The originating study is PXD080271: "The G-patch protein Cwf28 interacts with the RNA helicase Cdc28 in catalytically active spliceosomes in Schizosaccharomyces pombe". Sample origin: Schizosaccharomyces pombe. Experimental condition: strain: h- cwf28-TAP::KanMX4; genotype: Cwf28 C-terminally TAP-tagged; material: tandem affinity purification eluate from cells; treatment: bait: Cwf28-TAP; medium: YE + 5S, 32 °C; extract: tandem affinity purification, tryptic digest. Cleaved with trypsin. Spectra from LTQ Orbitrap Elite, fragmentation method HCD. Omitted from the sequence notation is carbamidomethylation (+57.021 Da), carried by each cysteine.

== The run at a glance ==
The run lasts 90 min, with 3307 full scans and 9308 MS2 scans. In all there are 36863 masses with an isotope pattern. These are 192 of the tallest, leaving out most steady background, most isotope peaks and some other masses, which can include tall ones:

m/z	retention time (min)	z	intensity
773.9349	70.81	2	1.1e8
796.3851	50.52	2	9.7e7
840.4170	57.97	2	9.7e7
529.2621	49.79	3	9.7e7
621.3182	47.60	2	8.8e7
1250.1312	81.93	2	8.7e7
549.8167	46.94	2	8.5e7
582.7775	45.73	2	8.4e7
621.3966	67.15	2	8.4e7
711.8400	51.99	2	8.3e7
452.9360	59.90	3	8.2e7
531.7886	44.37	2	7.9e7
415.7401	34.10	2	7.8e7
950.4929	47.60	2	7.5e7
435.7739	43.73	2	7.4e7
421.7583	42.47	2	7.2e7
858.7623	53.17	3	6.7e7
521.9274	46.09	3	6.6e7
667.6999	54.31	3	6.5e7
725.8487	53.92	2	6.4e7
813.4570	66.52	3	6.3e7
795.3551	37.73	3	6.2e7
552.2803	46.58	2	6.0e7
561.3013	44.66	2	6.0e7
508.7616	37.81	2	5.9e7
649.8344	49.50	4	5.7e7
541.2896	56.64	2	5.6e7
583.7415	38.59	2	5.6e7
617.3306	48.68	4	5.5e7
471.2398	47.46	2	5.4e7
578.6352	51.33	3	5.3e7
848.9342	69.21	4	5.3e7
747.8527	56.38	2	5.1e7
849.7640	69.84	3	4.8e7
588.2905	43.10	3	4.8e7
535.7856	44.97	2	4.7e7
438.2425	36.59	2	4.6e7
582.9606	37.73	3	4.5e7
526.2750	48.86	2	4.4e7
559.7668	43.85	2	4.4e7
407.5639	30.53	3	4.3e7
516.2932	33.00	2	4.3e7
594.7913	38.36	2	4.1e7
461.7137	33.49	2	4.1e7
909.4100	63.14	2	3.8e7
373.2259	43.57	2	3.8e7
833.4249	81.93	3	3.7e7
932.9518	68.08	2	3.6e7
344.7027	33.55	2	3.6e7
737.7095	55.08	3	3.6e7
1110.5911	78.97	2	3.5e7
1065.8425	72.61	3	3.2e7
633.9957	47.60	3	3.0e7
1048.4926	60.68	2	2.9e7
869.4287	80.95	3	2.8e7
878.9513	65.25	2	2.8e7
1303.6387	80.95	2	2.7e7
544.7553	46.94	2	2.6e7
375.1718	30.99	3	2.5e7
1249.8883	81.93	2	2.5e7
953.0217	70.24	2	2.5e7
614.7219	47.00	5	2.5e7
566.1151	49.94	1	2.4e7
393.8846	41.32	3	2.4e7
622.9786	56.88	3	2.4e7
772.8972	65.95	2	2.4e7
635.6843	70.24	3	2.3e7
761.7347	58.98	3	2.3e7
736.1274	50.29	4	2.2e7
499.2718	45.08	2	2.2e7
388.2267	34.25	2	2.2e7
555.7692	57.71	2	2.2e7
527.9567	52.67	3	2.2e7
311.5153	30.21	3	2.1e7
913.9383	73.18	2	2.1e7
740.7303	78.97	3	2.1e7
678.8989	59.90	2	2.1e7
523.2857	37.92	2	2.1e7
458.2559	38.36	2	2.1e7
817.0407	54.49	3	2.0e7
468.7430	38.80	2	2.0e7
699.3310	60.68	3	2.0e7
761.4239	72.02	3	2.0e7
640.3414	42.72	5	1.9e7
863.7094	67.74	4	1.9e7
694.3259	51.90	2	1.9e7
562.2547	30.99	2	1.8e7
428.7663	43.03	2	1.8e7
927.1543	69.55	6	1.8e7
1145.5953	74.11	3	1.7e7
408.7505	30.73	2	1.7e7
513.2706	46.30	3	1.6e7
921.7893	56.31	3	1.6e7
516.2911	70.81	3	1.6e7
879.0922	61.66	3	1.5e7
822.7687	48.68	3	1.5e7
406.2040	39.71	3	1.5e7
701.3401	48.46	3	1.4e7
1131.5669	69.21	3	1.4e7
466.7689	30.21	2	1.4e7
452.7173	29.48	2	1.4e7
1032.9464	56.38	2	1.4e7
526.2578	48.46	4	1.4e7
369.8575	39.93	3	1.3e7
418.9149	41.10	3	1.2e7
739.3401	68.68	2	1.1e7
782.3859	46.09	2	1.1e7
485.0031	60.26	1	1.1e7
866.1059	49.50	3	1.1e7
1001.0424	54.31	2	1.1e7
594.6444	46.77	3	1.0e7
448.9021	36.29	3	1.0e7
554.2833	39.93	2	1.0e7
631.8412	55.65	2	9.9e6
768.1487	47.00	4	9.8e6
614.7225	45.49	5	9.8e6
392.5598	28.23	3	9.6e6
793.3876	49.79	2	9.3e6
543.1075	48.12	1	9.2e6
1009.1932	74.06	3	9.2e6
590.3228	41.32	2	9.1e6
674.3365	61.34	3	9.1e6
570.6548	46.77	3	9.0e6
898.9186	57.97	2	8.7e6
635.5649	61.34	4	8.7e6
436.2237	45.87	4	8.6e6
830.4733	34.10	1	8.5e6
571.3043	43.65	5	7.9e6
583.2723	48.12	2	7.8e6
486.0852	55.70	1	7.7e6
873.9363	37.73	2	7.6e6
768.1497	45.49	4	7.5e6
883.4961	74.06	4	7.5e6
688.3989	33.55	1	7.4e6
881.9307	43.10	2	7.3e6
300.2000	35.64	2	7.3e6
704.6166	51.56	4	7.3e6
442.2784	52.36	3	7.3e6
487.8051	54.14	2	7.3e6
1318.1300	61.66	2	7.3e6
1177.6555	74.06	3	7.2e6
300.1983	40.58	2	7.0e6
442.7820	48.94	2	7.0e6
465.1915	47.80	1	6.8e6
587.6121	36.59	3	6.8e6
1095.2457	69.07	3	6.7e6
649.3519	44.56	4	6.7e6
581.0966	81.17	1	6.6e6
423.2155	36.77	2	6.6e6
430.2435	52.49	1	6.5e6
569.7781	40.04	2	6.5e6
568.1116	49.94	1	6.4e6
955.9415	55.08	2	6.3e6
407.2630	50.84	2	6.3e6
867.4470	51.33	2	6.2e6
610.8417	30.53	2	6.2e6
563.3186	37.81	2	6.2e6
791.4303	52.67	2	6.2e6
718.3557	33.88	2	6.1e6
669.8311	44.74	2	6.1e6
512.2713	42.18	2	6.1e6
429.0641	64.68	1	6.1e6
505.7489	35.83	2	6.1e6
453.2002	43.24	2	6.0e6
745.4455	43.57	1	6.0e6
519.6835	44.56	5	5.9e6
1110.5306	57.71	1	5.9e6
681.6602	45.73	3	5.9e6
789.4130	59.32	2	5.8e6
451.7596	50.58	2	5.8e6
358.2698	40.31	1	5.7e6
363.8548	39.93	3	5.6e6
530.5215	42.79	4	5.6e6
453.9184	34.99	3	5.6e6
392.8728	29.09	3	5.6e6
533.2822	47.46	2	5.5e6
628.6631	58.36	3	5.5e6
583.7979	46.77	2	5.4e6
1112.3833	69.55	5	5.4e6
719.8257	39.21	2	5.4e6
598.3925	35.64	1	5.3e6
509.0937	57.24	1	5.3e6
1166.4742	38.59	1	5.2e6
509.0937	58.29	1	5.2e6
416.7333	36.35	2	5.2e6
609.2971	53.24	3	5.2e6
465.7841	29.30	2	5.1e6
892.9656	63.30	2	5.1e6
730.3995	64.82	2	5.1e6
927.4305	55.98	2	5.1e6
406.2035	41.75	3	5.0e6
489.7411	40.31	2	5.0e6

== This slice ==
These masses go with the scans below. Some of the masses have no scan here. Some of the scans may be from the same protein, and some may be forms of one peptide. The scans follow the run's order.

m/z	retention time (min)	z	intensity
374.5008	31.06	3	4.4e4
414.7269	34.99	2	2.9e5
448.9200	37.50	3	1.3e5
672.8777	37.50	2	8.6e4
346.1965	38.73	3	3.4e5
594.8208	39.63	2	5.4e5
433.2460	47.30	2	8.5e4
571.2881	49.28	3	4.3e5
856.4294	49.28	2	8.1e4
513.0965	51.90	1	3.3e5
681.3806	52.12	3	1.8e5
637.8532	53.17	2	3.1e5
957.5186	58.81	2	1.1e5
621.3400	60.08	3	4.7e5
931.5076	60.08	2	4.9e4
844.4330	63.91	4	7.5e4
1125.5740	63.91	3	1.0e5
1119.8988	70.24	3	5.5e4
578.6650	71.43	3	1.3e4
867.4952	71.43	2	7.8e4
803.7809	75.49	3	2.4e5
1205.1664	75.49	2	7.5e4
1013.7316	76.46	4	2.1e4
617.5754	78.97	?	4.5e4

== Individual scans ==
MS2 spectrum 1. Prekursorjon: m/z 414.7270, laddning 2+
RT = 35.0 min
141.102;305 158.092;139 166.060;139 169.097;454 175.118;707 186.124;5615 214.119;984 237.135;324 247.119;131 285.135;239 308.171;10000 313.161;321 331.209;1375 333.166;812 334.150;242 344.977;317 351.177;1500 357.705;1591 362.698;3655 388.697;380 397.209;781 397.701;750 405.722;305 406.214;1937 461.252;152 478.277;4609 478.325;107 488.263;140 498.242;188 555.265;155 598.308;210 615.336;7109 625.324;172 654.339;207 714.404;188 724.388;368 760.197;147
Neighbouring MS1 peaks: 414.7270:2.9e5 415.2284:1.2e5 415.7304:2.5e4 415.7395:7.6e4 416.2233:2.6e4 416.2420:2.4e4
Peaks accounted for: 175.118 y1 +R | 331.209 y3 +GV | 478.277 y4 +F | 615.336 y5 +H | 308.171 y5++ | 714.404 y6 +V | 357.705 y6++ | 214.119 b2 +NV | 351.177 b3 +H | 498.242 b4 +F | 555.265 b5 +G | 654.339 b6 +V | 158.092 y1-NH3 | 461.252 y4-NH3 | 598.308 y5-NH3 | 333.166 b3-H2O | 334.150 b3-NH3 | 186.124 a2 | 405.722 prec-H2O++ | 406.214 prec-NH3++ | 237.135 internal-VH | 285.135 internal-HF
Interpretation: NVHFGVR
Est. probability: 0.99
From: Pre-mRNA-splicing factor prp12 (prp12, Q9UTT2)

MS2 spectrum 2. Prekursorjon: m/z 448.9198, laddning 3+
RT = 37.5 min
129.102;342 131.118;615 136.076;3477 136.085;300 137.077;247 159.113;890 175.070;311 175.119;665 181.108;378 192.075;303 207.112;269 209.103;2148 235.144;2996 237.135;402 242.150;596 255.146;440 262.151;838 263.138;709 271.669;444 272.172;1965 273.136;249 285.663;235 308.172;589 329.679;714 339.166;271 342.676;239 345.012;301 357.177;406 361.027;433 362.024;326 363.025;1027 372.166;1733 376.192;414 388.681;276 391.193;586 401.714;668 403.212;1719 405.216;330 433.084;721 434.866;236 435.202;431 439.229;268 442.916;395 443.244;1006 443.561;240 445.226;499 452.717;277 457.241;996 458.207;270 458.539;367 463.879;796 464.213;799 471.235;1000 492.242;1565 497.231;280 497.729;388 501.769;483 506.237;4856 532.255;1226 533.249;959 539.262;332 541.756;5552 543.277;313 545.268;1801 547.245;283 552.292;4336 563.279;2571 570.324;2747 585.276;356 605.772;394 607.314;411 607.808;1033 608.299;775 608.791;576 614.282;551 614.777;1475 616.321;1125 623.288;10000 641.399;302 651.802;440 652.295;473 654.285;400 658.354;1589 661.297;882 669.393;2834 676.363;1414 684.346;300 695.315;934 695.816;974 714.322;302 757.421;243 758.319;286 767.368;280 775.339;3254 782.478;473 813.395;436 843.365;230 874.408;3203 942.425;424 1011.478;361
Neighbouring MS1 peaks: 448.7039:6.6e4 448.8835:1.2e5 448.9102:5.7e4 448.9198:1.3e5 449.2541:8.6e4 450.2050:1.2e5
Peaks accounted for: 175.119 y1 +R | 262.151 y2 +S | 391.193 y3 +E | 492.242 y4 +T | 563.279 y5 +A | 676.363 y6 +I | 457.241 b4 | 570.324 b5 +I | 285.663 b5++ | 669.393 b6 +V | 782.478 b7 +I | 545.268 y5-H2O | 273.136 y5-H2O++ | 658.354 y6-H2O | 329.679 y6-H2O++ | 757.421 y7-H2O | 439.229 b4-H2O | 641.399 a6 | 442.916 prec-H2O+++ | 443.244 prec-NH3+++
Interpretation: KAQEIVIATESR
Est. probability: 0.99
From: Pre-mRNA-splicing factor prp12 (prp12, Q9UTT2)
Probably mixed in: VYAHVNEEMPR/3 at m/z 448.88, with 263.138 b2 | 272.172 y2 | 403.212 y3 | 471.235 b4 | 532.255 y4 | 661.297 y5 | 684.346 b6 | 775.339 y6 | 813.395 b7 | 874.408 y7

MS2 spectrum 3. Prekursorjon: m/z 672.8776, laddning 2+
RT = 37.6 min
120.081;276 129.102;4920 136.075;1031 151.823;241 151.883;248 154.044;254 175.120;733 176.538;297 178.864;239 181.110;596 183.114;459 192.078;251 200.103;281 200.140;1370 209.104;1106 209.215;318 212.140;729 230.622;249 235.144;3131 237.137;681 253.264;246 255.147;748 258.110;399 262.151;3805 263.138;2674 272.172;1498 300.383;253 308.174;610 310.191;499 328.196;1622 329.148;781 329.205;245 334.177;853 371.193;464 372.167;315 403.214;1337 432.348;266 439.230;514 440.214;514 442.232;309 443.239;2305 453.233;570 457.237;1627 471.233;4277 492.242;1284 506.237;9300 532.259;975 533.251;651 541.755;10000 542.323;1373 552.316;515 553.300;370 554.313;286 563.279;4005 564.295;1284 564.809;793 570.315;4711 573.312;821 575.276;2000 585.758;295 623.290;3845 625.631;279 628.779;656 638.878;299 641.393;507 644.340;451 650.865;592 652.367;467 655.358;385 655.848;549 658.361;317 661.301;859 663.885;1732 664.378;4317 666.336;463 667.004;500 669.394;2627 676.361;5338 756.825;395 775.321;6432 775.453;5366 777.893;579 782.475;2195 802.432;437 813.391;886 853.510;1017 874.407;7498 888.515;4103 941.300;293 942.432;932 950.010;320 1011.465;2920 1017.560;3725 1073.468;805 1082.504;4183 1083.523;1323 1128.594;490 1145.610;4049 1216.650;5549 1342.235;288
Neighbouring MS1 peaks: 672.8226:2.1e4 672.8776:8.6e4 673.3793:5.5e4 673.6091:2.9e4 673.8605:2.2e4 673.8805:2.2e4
The same neutral mass as scan 2, in a different charge state and at about the same time. Recurring here: that scan's b4, b6, b7, y1, y2, y4, y5 and y6.
Peaks accounted for: 175.120 y1 +R | 262.151 y2 +S | 492.242 y4 +TE | 563.279 y5 +A | 676.361 y6 +I | 888.515 y8 +IV | 1017.560 y9 +E | 1145.610 y10 +Q | 573.312 y10++ | 1216.650 y11 +A | 200.140 b2 +KA | 328.196 b3 +Q | 457.237 b4 +E | 669.394 b6 +IV | 782.475 b7 +I | 853.510 b8 +A | 658.361 y6-H2O | 1128.594 y10-NH3 | 183.114 b2-NH3 | 310.191 b3-H2O | 439.230 b4-H2O | 440.214 b4-NH3 | 552.316 b5-H2O | 553.300 b5-NH3 | 652.367 b6-NH3 | 641.393 a6 | 329.148 internal-AQE | 371.193 internal-QEI | 442.232 internal-AQEI
Interpretation: KAQEIVIATESR
Est. probability: 0.99
From: Pre-mRNA-splicing factor prp12 (prp12, Q9UTT2)

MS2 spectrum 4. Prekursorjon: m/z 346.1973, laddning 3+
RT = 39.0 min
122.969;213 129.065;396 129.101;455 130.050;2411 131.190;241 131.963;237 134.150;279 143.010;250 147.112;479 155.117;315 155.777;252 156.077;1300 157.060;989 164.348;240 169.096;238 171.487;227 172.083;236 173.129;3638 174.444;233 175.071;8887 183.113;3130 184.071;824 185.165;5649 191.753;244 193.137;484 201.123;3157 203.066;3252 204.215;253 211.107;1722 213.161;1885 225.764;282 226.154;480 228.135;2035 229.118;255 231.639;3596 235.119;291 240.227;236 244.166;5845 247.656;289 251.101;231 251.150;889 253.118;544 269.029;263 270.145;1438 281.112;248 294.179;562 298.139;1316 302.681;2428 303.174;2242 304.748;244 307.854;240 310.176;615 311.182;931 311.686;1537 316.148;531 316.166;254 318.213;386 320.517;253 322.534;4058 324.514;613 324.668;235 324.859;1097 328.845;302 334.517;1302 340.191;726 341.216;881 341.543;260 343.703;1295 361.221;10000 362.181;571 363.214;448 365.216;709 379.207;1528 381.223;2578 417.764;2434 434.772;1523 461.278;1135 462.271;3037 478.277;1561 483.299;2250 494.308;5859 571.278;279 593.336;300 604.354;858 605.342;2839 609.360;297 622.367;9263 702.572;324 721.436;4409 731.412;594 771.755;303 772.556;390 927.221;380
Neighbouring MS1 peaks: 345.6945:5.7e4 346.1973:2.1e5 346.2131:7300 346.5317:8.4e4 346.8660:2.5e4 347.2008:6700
Peaks accounted for: 147.112 y1 +K | 244.166 y2 +P | 381.223 y3 +H | 494.308 y4 +I | 247.656 y4++ | 622.367 y5 +Q | 311.686 y5++ | 721.436 y6 +V | 361.221 y6++ | 417.764 y7++ +L | 461.278 y8++ +S | 307.854 y8+++ | 203.066 b2 +DS | 316.148 b3 +L | 129.101 y1-H2O | 226.154 y2-H2O | 363.214 y3-H2O | 605.342 y5-NH3 | 303.174 y5-NH3++ | 298.139 b3-H2O | 175.071 a2 | 340.191 prec-H2O+++ | 173.129 internal-SL-CO | 183.113 internal-SL-H2O | 185.165 internal-LV-CO | 201.123 internal-SL | 213.161 internal-LV | 228.135 internal-VQ | 235.119 internal-HP | 251.150 internal-IH | 341.216 internal-LVQ | 379.207 internal-QIH | 478.277 internal-VQIH
Interpretation: DSLVQIHPK
Est. probability: 0.99
From: Pre-mRNA-splicing factor prp12 (prp12, Q9UTT2)

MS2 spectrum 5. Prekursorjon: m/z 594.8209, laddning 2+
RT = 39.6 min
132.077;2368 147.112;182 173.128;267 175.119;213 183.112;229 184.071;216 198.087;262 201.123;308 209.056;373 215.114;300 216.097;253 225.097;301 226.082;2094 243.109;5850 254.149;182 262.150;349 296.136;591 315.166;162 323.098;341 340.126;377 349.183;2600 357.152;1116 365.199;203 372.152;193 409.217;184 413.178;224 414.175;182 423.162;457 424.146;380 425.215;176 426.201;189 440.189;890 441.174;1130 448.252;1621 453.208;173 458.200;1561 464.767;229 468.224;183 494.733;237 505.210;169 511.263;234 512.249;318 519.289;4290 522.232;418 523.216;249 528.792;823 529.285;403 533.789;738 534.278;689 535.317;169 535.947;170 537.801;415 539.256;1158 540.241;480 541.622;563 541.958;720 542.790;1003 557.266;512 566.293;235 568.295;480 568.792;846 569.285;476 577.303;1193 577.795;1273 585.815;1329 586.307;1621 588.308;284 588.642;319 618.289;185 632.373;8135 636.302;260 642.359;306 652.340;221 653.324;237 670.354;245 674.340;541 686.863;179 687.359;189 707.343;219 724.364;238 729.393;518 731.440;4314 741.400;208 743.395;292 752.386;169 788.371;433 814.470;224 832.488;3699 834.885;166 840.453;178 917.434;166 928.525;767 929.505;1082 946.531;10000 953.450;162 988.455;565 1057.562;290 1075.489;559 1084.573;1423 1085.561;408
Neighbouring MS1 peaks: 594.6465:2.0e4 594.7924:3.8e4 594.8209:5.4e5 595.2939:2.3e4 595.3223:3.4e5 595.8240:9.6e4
Peaks accounted for: 175.119 y1 +R | 262.150 y2 +S | 349.183 y3 +S | 448.252 y4 +V | 519.289 y5 +A | 632.373 y6 +L | 731.440 y7 +V | 832.488 y8 +T | 946.531 y9 +N | 537.801 y10++ +Q | 243.109 b2 +NQ | 357.152 b3 +N | 458.200 b4 +T | 557.266 b5 +V | 670.354 b6 +L | 840.453 b8 +AV | 814.470 y8-H2O | 928.525 y9-H2O | 929.505 y9-NH3 | 464.767 y9-H2O++ | 1057.562 y10-NH3 | 528.792 y10-H2O++ | 529.285 y10-NH3++ | 225.097 b2-H2O | 226.082 b2-NH3 | 340.126 b3-NH3 | 440.189 b4-H2O | 441.174 b4-NH3 | 539.256 b5-H2O | 540.241 b5-NH3 | 652.340 b6-H2O | 653.324 b6-NH3 | 724.364 b7-NH3 | 215.114 a2 | 642.359 a6 | 585.815 prec-H2O++ | 586.307 prec-NH3++ | 173.128 internal-TV-CO | 183.112 internal-TV-H2O | 198.087 internal-NT-H2O | 201.123 internal-TV | 216.097 internal-NT | 315.166 internal-NTV
Interpretation: NQNTVLAVSSR
Est. probability: 0.99
From: Pre-mRNA-splicing factor prp12 (prp12, Q9UTT2)

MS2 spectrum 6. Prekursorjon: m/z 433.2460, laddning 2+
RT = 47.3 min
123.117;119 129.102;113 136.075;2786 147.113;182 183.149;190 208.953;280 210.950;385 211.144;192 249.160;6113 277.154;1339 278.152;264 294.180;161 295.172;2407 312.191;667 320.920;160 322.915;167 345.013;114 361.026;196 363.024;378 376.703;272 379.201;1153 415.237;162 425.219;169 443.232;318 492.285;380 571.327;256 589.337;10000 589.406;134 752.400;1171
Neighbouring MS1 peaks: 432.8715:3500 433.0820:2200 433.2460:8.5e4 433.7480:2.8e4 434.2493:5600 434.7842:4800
Peaks accounted for: 147.113 y1 +K | 278.152 y2 +M | 379.201 y3 +T | 492.285 y4 +I | 589.337 y5 +P | 295.172 y5++ | 752.400 y6 +Y | 376.703 y6++ | 277.154 b2 +IY | 129.102 y1-H2O | 571.327 y5-H2O | 249.160 a2 | 183.149 internal-PI-CO | 211.144 internal-PI | 294.180 internal-PIT-H2O | 312.191 internal-PIT | 443.232 internal-PITM | 136.075 imm(Y)
Interpretation: IYPITMK
Est. probability: 0.99
From: Pre-mRNA-splicing factor prp12 (prp12, Q9UTT2)

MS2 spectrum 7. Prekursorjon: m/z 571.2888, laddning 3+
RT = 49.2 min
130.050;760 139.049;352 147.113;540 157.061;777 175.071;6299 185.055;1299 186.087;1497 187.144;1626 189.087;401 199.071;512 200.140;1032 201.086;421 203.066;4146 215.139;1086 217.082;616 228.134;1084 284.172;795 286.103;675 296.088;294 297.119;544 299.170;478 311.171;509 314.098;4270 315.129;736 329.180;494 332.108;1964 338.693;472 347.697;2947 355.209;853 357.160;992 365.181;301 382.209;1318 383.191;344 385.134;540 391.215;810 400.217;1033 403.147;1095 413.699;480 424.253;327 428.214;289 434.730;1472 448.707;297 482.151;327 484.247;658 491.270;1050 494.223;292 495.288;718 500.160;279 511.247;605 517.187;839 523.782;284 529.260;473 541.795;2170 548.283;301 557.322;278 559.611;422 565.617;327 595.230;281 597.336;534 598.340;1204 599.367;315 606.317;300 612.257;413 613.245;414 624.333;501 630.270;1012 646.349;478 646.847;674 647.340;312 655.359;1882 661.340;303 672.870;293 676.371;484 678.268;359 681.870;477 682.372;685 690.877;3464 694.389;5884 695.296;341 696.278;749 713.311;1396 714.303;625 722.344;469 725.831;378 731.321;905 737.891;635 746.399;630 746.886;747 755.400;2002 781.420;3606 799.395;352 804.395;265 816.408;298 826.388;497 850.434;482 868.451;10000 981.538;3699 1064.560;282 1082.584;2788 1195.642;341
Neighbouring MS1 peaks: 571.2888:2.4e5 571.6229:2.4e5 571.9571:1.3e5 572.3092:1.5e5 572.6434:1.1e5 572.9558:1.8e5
Peaks accounted for: 147.113 y1 +K | 284.172 y2 +H | 355.209 y3 +A | 484.247 y4 +E | 597.336 y5 +L | 299.170 y5++ | 694.389 y6 +P | 347.697 y6++ | 781.420 y7 +S | 391.215 y7++ | 868.451 y8 +S | 434.730 y8++ | 981.538 y9 +I | 491.270 y9++ | 1082.584 y10 +T | 541.795 y10++ | 598.340 y11++ +L | 655.359 y12++ +N | 690.877 y13++ +A | 755.400 y14++ +E | 203.066 b2 +DS | 332.108 b3 +E | 403.147 b4 +A | 517.187 b5 +N | 630.270 b6 +L | 731.321 b7 +T | 676.371 y6-H2O | 338.693 y6-H2O++ | 382.209 y7-H2O++ | 850.434 y8-H2O | 646.349 y12-H2O++ | 646.847 y12-NH3++ | 681.870 y13-H2O++ | 746.399 y14-H2O++ | 746.886 y14-NH3++ | 185.055 b2-H2O | 314.098 b3-H2O | 385.134 b4-H2O | 500.160 b5-NH3 | 612.257 b6-H2O | 613.245 b6-NH3 | 713.311 b7-H2O | 826.388 b8-H2O | 175.071 a2 | 565.617 prec-NH3+++ | 186.087 internal-AN | 187.144 internal-LT-CO | 189.087 internal-SE-CO | 199.071 internal-SE-H2O | 200.140 internal-NL-CO | 201.086 internal-EA | 215.139 internal-LT | 217.082 internal-SE | 228.134 internal-NL | 297.119 internal-EAN-H2O | 311.171 internal-NLT-H2O | 315.129 internal-EAN | 329.180 internal-NLT | 400.217 internal-ANLT | 428.214 internal-EANL | 548.283 internal-PLEAH | 682.372 y13-H2O++ isotope
Interpretation: DSEANLTISSPLEAHK
Est. probability: 0.99
From: Pre-mRNA-splicing factor prp12 (prp12, Q9UTT2)

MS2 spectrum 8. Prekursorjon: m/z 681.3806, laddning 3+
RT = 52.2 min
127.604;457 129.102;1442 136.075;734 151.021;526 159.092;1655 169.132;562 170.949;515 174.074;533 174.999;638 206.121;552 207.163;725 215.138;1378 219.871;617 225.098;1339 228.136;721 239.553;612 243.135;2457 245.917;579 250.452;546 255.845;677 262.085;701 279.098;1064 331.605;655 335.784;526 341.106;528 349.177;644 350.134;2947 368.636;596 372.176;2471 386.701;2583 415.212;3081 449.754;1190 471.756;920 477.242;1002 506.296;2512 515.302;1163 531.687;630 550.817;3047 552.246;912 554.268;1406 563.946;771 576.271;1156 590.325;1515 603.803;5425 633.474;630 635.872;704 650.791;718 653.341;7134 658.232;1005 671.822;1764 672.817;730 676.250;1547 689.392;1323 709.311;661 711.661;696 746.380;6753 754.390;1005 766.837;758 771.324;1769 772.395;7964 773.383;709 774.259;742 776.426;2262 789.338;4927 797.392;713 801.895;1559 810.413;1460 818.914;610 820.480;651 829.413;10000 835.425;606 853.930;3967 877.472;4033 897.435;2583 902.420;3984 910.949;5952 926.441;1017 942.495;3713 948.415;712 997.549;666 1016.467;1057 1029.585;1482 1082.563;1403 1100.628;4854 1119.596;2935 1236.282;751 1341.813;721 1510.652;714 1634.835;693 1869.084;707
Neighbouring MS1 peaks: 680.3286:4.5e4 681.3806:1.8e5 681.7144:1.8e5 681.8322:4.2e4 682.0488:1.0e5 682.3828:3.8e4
Peaks accounted for: 576.271 y5 | 772.395 y7 +PV | 386.701 y7++ | 829.413 y8 +G | 415.212 y8++ | 942.495 y9 +L | 471.756 y9++ | 1029.585 b10 | 515.302 b10++ | 1100.628 b11 +A | 550.817 b11++ | 635.872 b13++ +LG | 754.390 y7-H2O | 449.754 b9-H2O++ | 506.296 b10-H2O++
Interpretation: KTLTANVTSLALGPVQEGSR
Est. probability: 0.90
From: Pre-mRNA-splicing factor prp12 (prp12, Q9UTT2)
Probably mixed in: IEELTSVIQSSR/2 at m/z 681.37, with 243.135 b2 | 372.176 b3 | 477.242 y4 | 590.325 y5 | 689.392 y6 | 776.426 y7 | 877.472 y8 | 1119.596 y10

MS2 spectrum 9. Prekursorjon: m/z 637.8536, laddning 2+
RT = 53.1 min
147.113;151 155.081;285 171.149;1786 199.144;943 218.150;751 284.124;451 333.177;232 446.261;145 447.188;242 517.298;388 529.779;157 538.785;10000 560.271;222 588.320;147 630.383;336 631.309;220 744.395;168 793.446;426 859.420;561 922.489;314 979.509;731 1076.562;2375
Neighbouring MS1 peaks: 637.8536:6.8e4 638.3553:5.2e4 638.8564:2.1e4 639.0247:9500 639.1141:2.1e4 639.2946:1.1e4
Peaks accounted for: 147.113 y1 +K | 218.150 y2 +A | 333.177 y3 +D | 446.261 y4 +I | 517.298 y5 +A | 630.383 y6 +L | 793.446 y7 +Y | 922.489 y8 +E | 979.509 y9 +G | 1076.562 y10 +P | 538.785 y10++ | 588.320 y11++ +V | 199.144 b2 +VV | 529.779 y10-H2O++ | 171.149 a2 | 155.081 internal-PG | 284.124 internal-PGE | 447.188 internal-PGEY | 560.271 internal-PGEYL | 631.309 internal-PGEYLA
Interpretation: VVPGEYLAIDAK
Est. probability: 0.99
From: Pre-mRNA-splicing factor prp12 (prp12, Q9UTT2)

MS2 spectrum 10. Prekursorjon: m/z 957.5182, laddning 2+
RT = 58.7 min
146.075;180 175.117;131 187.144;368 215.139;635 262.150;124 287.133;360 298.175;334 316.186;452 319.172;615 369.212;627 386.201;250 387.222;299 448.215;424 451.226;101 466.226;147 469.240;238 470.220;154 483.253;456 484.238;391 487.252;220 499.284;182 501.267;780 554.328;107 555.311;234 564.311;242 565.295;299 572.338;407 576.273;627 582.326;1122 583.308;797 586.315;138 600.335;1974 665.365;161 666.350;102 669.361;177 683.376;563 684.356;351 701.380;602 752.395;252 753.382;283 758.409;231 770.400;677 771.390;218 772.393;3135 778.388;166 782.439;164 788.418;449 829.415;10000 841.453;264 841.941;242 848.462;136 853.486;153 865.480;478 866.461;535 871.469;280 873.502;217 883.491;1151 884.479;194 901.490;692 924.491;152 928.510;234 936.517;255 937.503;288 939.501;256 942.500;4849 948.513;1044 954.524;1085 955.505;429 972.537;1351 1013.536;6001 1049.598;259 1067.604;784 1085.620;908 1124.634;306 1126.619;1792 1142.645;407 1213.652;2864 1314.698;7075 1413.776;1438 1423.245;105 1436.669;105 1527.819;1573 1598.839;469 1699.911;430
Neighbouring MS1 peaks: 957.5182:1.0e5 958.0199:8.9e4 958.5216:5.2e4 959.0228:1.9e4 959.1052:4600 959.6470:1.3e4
Compared with scan 8, the neutral mass is about 128.10 Da lighter. The peaks in common include that scan's y5, y7, y8 and y9. Moved by the same mass: scan 8's b10 to 901.490 (b9 here), b11 to 972.537 (b10 here).
Peaks accounted for: 175.117 y1 +R | 262.150 y2 +S | 319.172 y3 +G | 448.215 y4 +E | 576.273 y5 +Q | 772.393 y7 +PV | 829.415 y8 +G | 942.500 y9 +L | 1013.536 y10 +A | 1126.619 y11 +L | 1213.652 y12 +S | 1314.698 y13 +T | 1413.776 y14 +V | 1527.819 y15 +N | 1598.839 y16 +A | 1699.911 y17 +T | 215.139 b2 +TL | 316.186 b3 +T | 387.222 b4 +A | 501.267 b5 +N | 600.335 b6 +V | 701.380 b7 +T | 788.418 b8 +S | 901.490 b9 +L | 972.537 b10 +A | 1085.620 b11 +L | 1142.645 b12 +G | 924.491 y9-H2O | 841.453 y17-H2O++ | 841.941 y17-NH3++ | 298.175 b3-H2O | 369.212 b4-H2O | 483.253 b5-H2O | 484.238 b5-NH3 | 582.326 b6-H2O | 583.308 b6-NH3 | 683.376 b7-H2O | 684.356 b7-NH3 | 770.400 b8-H2O | 771.390 b8-NH3 | 883.491 b9-H2O | 884.479 b9-NH3 | 954.524 b10-H2O | 955.505 b10-NH3 | 1067.604 b11-H2O | 1124.634 b12-H2O | 187.144 a2 | 572.338 a6 | 873.502 a9 | 948.513 prec-H2O++ | 287.133 internal-TAN | 386.201 internal-TANV
Interpretation: TLTANVTSLALGPVQEGSR
Est. probability: 0.99
From: Pre-mRNA-splicing factor prp12 (prp12, Q9UTT2)

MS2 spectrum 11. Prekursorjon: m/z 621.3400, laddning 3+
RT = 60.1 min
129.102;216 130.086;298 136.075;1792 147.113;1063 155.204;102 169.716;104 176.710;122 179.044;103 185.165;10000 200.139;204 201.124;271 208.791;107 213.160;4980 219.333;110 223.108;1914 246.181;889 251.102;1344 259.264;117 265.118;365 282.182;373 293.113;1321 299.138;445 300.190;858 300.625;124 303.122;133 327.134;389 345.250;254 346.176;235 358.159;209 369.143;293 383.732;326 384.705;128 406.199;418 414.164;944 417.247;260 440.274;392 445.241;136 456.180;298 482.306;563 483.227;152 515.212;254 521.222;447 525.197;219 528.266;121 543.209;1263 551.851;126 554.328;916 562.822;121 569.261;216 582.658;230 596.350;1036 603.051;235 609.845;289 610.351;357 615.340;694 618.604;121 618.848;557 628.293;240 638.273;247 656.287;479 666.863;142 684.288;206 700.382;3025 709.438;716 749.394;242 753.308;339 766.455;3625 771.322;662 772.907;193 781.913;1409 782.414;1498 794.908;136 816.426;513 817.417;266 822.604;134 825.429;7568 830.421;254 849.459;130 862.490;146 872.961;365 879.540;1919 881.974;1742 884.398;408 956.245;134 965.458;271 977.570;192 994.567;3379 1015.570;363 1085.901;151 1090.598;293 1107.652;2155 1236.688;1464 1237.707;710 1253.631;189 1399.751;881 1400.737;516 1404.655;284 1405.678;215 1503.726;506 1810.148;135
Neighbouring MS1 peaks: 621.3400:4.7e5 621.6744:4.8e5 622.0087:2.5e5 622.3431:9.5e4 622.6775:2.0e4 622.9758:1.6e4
Peaks accounted for: 147.113 y1 +K | 246.181 y2 +V | 345.250 y3 +V | 482.306 y4 +H | 596.350 y5 +N | 709.438 y6 +L | 766.455 y7 +G | 383.732 y7++ | 879.540 y8 +L | 440.274 y8++ | 994.567 y9 +D | 1107.652 y10 +L | 554.328 y10++ | 1236.688 y11 +E | 618.848 y11++ | 1399.751 y12 +Y | 700.382 y12++ | 781.913 y13++ +Y | 825.429 y14++ +S | 881.974 y15++ +L | 213.160 b2 +VL | 300.190 b3 +S | 129.102 y1-H2O | 130.086 y1-NH3 | 609.845 y11-H2O++ | 772.907 y13-H2O++ | 816.426 y14-H2O++ | 872.961 y15-H2O++ | 282.182 b3-H2O | 445.241 b4-H2O | 965.458 b8-H2O | 185.165 a2 | 615.340 prec-H2O+++ | 201.124 internal-LS | 223.108 internal-SY-CO | 251.102 internal-SY | 265.118 internal-YE-CO | 293.113 internal-YE | 299.138 internal-YY-CO | 327.134 internal-YY | 358.159 internal-ELD | 406.199 internal-YEL | 414.164 internal-SYY | 521.222 internal-YELD | 543.209 internal-SYYE | 569.261 internal-YYEL | 136.075 imm(Y) | 610.351 y11-H2O++ isotope | 782.414 y13++ isotope
Interpretation: VLSYYELDLGLNHVVK
Est. probability: 0.99
From: Pre-mRNA-splicing factor prp12 (prp12, Q9UTT2)

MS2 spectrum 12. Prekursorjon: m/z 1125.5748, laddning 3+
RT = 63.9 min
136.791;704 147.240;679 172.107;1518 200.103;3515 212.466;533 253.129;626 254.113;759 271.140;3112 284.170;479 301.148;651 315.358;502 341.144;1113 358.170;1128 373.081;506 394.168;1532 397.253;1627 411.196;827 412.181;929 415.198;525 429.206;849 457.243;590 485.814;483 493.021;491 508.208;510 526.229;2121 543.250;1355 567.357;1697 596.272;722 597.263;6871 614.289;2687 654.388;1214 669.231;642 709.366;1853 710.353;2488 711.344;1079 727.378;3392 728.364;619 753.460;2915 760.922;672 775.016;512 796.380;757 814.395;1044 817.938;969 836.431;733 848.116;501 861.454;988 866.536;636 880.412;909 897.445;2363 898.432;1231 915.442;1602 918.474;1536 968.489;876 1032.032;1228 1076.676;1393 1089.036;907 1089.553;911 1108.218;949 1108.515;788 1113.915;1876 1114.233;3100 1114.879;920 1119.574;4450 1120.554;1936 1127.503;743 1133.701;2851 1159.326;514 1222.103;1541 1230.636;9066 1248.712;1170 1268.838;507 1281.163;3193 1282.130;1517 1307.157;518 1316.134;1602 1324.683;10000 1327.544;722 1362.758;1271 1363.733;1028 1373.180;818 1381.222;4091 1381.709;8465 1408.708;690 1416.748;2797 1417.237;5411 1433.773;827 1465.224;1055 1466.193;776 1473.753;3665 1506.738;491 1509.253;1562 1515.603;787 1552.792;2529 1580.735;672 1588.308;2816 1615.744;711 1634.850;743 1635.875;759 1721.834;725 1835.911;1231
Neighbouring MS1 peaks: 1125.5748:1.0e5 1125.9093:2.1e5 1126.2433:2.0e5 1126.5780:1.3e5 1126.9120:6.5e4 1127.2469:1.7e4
Peaks accounted for: 284.170 y2 +HK | 397.253 y3 +L | 567.357 y5 +AV | 654.388 y6 +S | 753.460 y7 +V | 866.536 y8 +I | 1076.676 y10 +PL | 1133.701 y11 +G | 1248.712 y12 +D | 1362.758 y13 +N | 760.922 y15++ +SA | 1634.850 y16 +N | 817.938 y16++ | 861.454 y17++ +S | 918.474 y18++ +N | 1032.032 y20++ +QV | 1230.636 y23++ +PWN | 1281.163 y24++ +T | 1324.683 y25++ +S | 1381.222 y26++ +I | 1416.748 y27++ +A | 1473.753 y28++ +N | 1509.253 y29++ +A | 1552.792 y30++ +S | 1588.308 y31++ +A | 200.103 b2 +QA | 271.140 b3 +A | 358.170 b4 +S | 429.206 b5 +A | 543.250 b6 +N | 614.289 b7 +A | 727.378 b8 +I | 814.395 b9 +S | 915.442 b10 +T | 1222.103 y23-NH3++ | 1316.134 y25-NH3++ | 1465.224 y28-NH3++ | 253.129 b3-H2O | 254.113 b3-NH3 | 341.144 b4-NH3 | 411.196 b5-H2O | 412.181 b5-NH3 | 526.229 b6-NH3 | 596.272 b7-H2O | 597.263 b7-NH3 | 709.366 b8-H2O | 710.353 b8-NH3 | 796.380 b9-H2O | 897.445 b10-H2O | 898.432 b10-NH3 | 172.107 a2 | 1119.574 prec-H2O+++ | 301.148 internal-VNS
Interpretation: QAASANAISTPWNQVNSNSANDGPLIVSAVLHK
Est. probability: 0.99
From: Pre-mRNA-splicing factor prp12 (prp12, Q9UTT2)

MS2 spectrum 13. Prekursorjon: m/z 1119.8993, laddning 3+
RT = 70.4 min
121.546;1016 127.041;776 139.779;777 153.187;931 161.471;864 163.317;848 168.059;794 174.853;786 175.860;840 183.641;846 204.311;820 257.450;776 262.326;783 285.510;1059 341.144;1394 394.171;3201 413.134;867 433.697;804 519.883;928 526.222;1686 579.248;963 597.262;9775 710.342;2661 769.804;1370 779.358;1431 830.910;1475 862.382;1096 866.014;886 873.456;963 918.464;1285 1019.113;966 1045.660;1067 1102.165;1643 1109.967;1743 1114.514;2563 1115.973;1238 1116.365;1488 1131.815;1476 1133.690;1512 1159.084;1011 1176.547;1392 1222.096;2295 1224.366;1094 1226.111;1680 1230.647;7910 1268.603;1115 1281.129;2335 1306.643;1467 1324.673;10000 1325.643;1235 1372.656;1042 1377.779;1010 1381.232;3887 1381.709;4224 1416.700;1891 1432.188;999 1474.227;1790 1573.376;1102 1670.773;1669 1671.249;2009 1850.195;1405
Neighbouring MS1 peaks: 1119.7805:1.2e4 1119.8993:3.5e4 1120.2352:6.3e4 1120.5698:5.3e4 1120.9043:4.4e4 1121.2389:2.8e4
Compared with scan 12, this peptide measures about 17.03 Da lighter. Recurring here: scan 12's y11, y23++, y25++ and y26++. Shifted by that mass: scan 12's b4 to 341.144, b6 to 526.222, b7 to 597.262, b8 to 710.342.
Peaks accounted for: 1133.690 y11 | 1230.647 y23++ | 1324.673 y25++ +ST | 1381.232 y26++ +I | 341.144 b4 | 526.222 b6 +AN | 597.262 b7 +A | 710.342 b8 +I | 394.171 b5-H2O | 579.248 b7-H2O | 779.358 b9-H2O
Interpretation: (pyro)-QAASANAISTPWNQVNSNSANDGPLIVSAVLHK
Est. probability: 0.60
From: Pre-mRNA-splicing factor prp12 (prp12, Q9UTT2), if the peptide is right

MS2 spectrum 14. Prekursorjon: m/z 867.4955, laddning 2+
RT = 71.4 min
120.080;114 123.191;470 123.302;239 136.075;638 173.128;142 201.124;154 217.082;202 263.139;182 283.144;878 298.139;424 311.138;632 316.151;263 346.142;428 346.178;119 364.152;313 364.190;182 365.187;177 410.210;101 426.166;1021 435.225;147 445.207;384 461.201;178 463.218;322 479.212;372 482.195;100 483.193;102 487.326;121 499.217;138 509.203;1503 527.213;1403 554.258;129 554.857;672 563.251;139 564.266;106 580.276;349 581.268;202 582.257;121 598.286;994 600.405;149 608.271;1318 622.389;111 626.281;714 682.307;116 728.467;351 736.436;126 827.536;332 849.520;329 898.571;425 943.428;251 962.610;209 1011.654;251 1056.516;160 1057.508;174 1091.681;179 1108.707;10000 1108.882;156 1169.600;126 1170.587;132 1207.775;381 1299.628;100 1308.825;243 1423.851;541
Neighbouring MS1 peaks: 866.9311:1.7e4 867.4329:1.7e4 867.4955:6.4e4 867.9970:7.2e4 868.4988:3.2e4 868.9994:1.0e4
Peaks accounted for: 487.326 y4 | 600.405 y5 +L | 728.467 y6 +Q | 827.536 y7 +V | 898.571 y8 +A | 1011.654 y9 +L | 1108.707 y10 +P | 554.857 y10++ | 1207.775 y11 +V | 1308.825 y12 +T | 1423.851 y13 +D | 311.138 b2 +YF | 426.166 b3 +D | 527.213 b4 +T | 626.281 b5 +V | 1091.681 y10-NH3 | 509.203 b4-H2O | 608.271 b5-H2O | 283.144 a2 | 499.217 a4 | 598.286 a5 | 217.082 internal-DT | 298.139 internal-DTV-H2O | 316.151 internal-DTV | 346.142 internal-FDT-H2O | 364.152 internal-FDT | 463.218 internal-FDTV | 622.389 internal-PLAVQL | 120.080 imm(F) | 136.075 imm(Y)
Interpretation: YFDTVPLAVQLNILK
Est. probability: 0.99
From: Pre-mRNA-splicing factor prp12 (prp12, Q9UTT2)
Probably mixed in: SLYAELLNFSEQYR/2 at m/z 866.93, with 201.124 b2 | 435.225 b4 | 564.266 b5 | 943.428 y7 | 1056.516 y8 | 1169.600 y9

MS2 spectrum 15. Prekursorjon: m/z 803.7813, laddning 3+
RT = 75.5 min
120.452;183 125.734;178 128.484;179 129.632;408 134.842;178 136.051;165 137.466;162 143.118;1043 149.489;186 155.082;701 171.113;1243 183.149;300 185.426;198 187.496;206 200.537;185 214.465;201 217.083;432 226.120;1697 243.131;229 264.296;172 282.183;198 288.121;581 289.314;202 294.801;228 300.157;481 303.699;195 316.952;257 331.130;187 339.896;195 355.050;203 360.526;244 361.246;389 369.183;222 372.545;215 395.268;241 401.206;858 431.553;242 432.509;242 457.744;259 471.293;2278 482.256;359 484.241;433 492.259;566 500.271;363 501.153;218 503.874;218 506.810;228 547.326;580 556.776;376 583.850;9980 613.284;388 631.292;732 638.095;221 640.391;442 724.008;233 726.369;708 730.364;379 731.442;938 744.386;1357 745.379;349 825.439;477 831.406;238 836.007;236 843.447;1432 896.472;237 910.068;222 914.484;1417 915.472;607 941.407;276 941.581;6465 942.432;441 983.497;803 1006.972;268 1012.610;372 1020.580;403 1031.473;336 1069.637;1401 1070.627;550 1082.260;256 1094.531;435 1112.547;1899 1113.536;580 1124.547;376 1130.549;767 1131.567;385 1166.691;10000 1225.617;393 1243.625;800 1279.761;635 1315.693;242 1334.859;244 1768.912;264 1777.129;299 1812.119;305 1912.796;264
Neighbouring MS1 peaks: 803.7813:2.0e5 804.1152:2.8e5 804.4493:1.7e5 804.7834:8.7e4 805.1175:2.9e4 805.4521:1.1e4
Peaks accounted for: 361.246 y3 +TLK | 547.326 y4 +W | 731.442 y6 +AI | 941.581 y8 +PI | 471.293 y8++ | 1012.610 y9 +A | 506.810 y9++ | 1069.637 y10 +G | 1166.691 y11 +P | 583.850 y11++ | 1279.761 y12 +L | 640.391 y12++ | 171.113 b2 +GL | 300.157 b3 +E | 401.206 b4 +T | 631.292 b6 +TE | 744.386 b7 +I | 843.447 b8 +V | 914.484 b9 +A | 1130.549 b11 +SE | 1243.625 b12 +L | 484.241 b5-H2O | 613.284 b6-H2O | 726.369 b7-H2O | 825.439 b8-H2O | 896.472 b9-H2O | 983.497 b10-H2O | 1112.547 b11-H2O | 1225.617 b12-H2O | 143.118 a2 | 155.082 internal-PG | 217.083 internal-SE | 226.120 internal-PGA | 243.131 internal-LE | 282.183 internal-API | 288.121 internal-ASE
Interpretation: GLETTEIVASELPGAPIAIWTLK
Est. probability: 0.99
From: Pre-mRNA-splicing factor prp12 (prp12, Q9UTT2)

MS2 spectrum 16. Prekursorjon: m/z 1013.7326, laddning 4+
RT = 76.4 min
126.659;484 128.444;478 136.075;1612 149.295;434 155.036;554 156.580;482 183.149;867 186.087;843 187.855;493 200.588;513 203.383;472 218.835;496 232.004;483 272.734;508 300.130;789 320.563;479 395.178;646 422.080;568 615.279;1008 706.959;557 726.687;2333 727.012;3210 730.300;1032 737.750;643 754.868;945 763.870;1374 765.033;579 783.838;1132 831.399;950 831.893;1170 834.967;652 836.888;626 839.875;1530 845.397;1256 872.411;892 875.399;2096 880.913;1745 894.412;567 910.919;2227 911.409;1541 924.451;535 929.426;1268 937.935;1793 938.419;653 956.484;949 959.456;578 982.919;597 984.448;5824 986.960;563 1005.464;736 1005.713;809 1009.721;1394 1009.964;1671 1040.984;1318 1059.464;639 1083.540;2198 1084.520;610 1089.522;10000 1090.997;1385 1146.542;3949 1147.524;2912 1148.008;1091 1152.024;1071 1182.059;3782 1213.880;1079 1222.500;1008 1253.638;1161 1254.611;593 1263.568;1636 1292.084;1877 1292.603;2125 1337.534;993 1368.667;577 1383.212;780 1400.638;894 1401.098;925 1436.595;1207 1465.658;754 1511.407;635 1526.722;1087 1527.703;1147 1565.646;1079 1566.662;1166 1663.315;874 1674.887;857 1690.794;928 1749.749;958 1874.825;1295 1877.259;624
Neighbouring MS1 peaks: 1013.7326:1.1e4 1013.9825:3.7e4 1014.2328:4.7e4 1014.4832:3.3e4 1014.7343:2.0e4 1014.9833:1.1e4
Peaks accounted for: 615.279 y5 | 730.300 y6 +D | 1059.464 y9 +SEI | 1337.534 y11 +DY | 1436.595 y12 +V | 1565.646 y13 +E | 839.875 y14++ +L | 1749.749 y15 +A | 875.399 y15++ | 910.919 y16++ +A | 984.448 y17++ +F | 1040.984 y18++ +I | 1089.522 y19++ +P | 726.687 y19+++ | 1146.542 y20++ +N | 1182.059 y21++ +A | 1263.568 y22++ +Y | 1292.084 y23++ +G | 1213.880 y32+++ | 186.087 b2 +AN | 300.130 b3 +N | 1083.540 b9 | 1253.638 b11 +GL | 1368.667 b12 +D | 1526.722 b14 +TG | 763.870 b14++ | 845.397 b15++ +Y | 880.913 b16++ +A | 937.935 b17++ +N | 1254.611 y22-H2O++ | 754.868 b14-H2O++ | 836.888 b15-NH3++ | 872.411 b16-NH3++ | 929.426 b17-NH3++ | 136.075 imm(Y) | 1566.662 y13 isotope
Interpretation: ANNICFHLIGLDTGYANPIFAALEVDYSEIDHDSTR
Est. probability: 0.99
From: Pre-mRNA-splicing factor prp12 (prp12, Q9UTT2)

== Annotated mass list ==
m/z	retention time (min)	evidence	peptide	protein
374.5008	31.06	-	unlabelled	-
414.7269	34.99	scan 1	NVHFGVR	prp12
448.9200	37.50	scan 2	KAQEIVIATESR	prp12
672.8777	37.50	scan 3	KAQEIVIATESR	prp12
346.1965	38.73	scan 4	DSLVQIHPK	prp12
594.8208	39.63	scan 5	NQNTVLAVSSR	prp12
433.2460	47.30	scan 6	IYPITMK	prp12
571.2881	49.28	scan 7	DSEANLTISSPLEAHK	prp12
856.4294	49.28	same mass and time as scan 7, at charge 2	DSEANLTISSPLEAHK	prp12
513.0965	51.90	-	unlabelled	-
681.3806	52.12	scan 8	KTLTANVTSLALGPVQEGSR	prp12
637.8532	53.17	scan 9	VVPGEYLAIDAK	prp12
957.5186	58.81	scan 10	TLTANVTSLALGPVQEGSR	prp12
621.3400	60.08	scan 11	VLSYYELDLGLNHVVK	prp12
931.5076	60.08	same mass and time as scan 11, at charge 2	VLSYYELDLGLNHVVK	prp12
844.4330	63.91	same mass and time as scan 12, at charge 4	QAASANAISTPWNQVNSNSANDGPLIVSAVLHK	prp12
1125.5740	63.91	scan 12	QAASANAISTPWNQVNSNSANDGPLIVSAVLHK	prp12
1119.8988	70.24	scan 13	(pyro)-QAASANAISTPWNQVNSNSANDGPLIVSAVLHK (uncertain)	prp12, if the peptide is right
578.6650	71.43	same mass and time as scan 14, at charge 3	YFDTVPLAVQLNILK	prp12
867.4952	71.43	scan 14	YFDTVPLAVQLNILK	prp12
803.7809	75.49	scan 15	GLETTEIVASELPGAPIAIWTLK	prp12
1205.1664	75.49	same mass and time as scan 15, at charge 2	GLETTEIVASELPGAPIAIWTLK	prp12
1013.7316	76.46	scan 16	ANNICFHLIGLDTGYANPIFAALEVDYSEIDHDSTR	prp12
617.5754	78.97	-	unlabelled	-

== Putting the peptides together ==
- Scans 1, 2, 3, 4, 5, 6, 7, 8, 9, 10, 11, 12, 14, 15 and 16: 14 peptides of Pre-mRNA-splicing factor prp12 (prp12, Q9UTT2). These scans cover residues 32-43, 121-132, 153-204, 213-228, 280-312, 348-362, 408-414, 466-488, 539-547, 609-628 and 719-736 of its 1206 residues. Scan 13 may belong here too.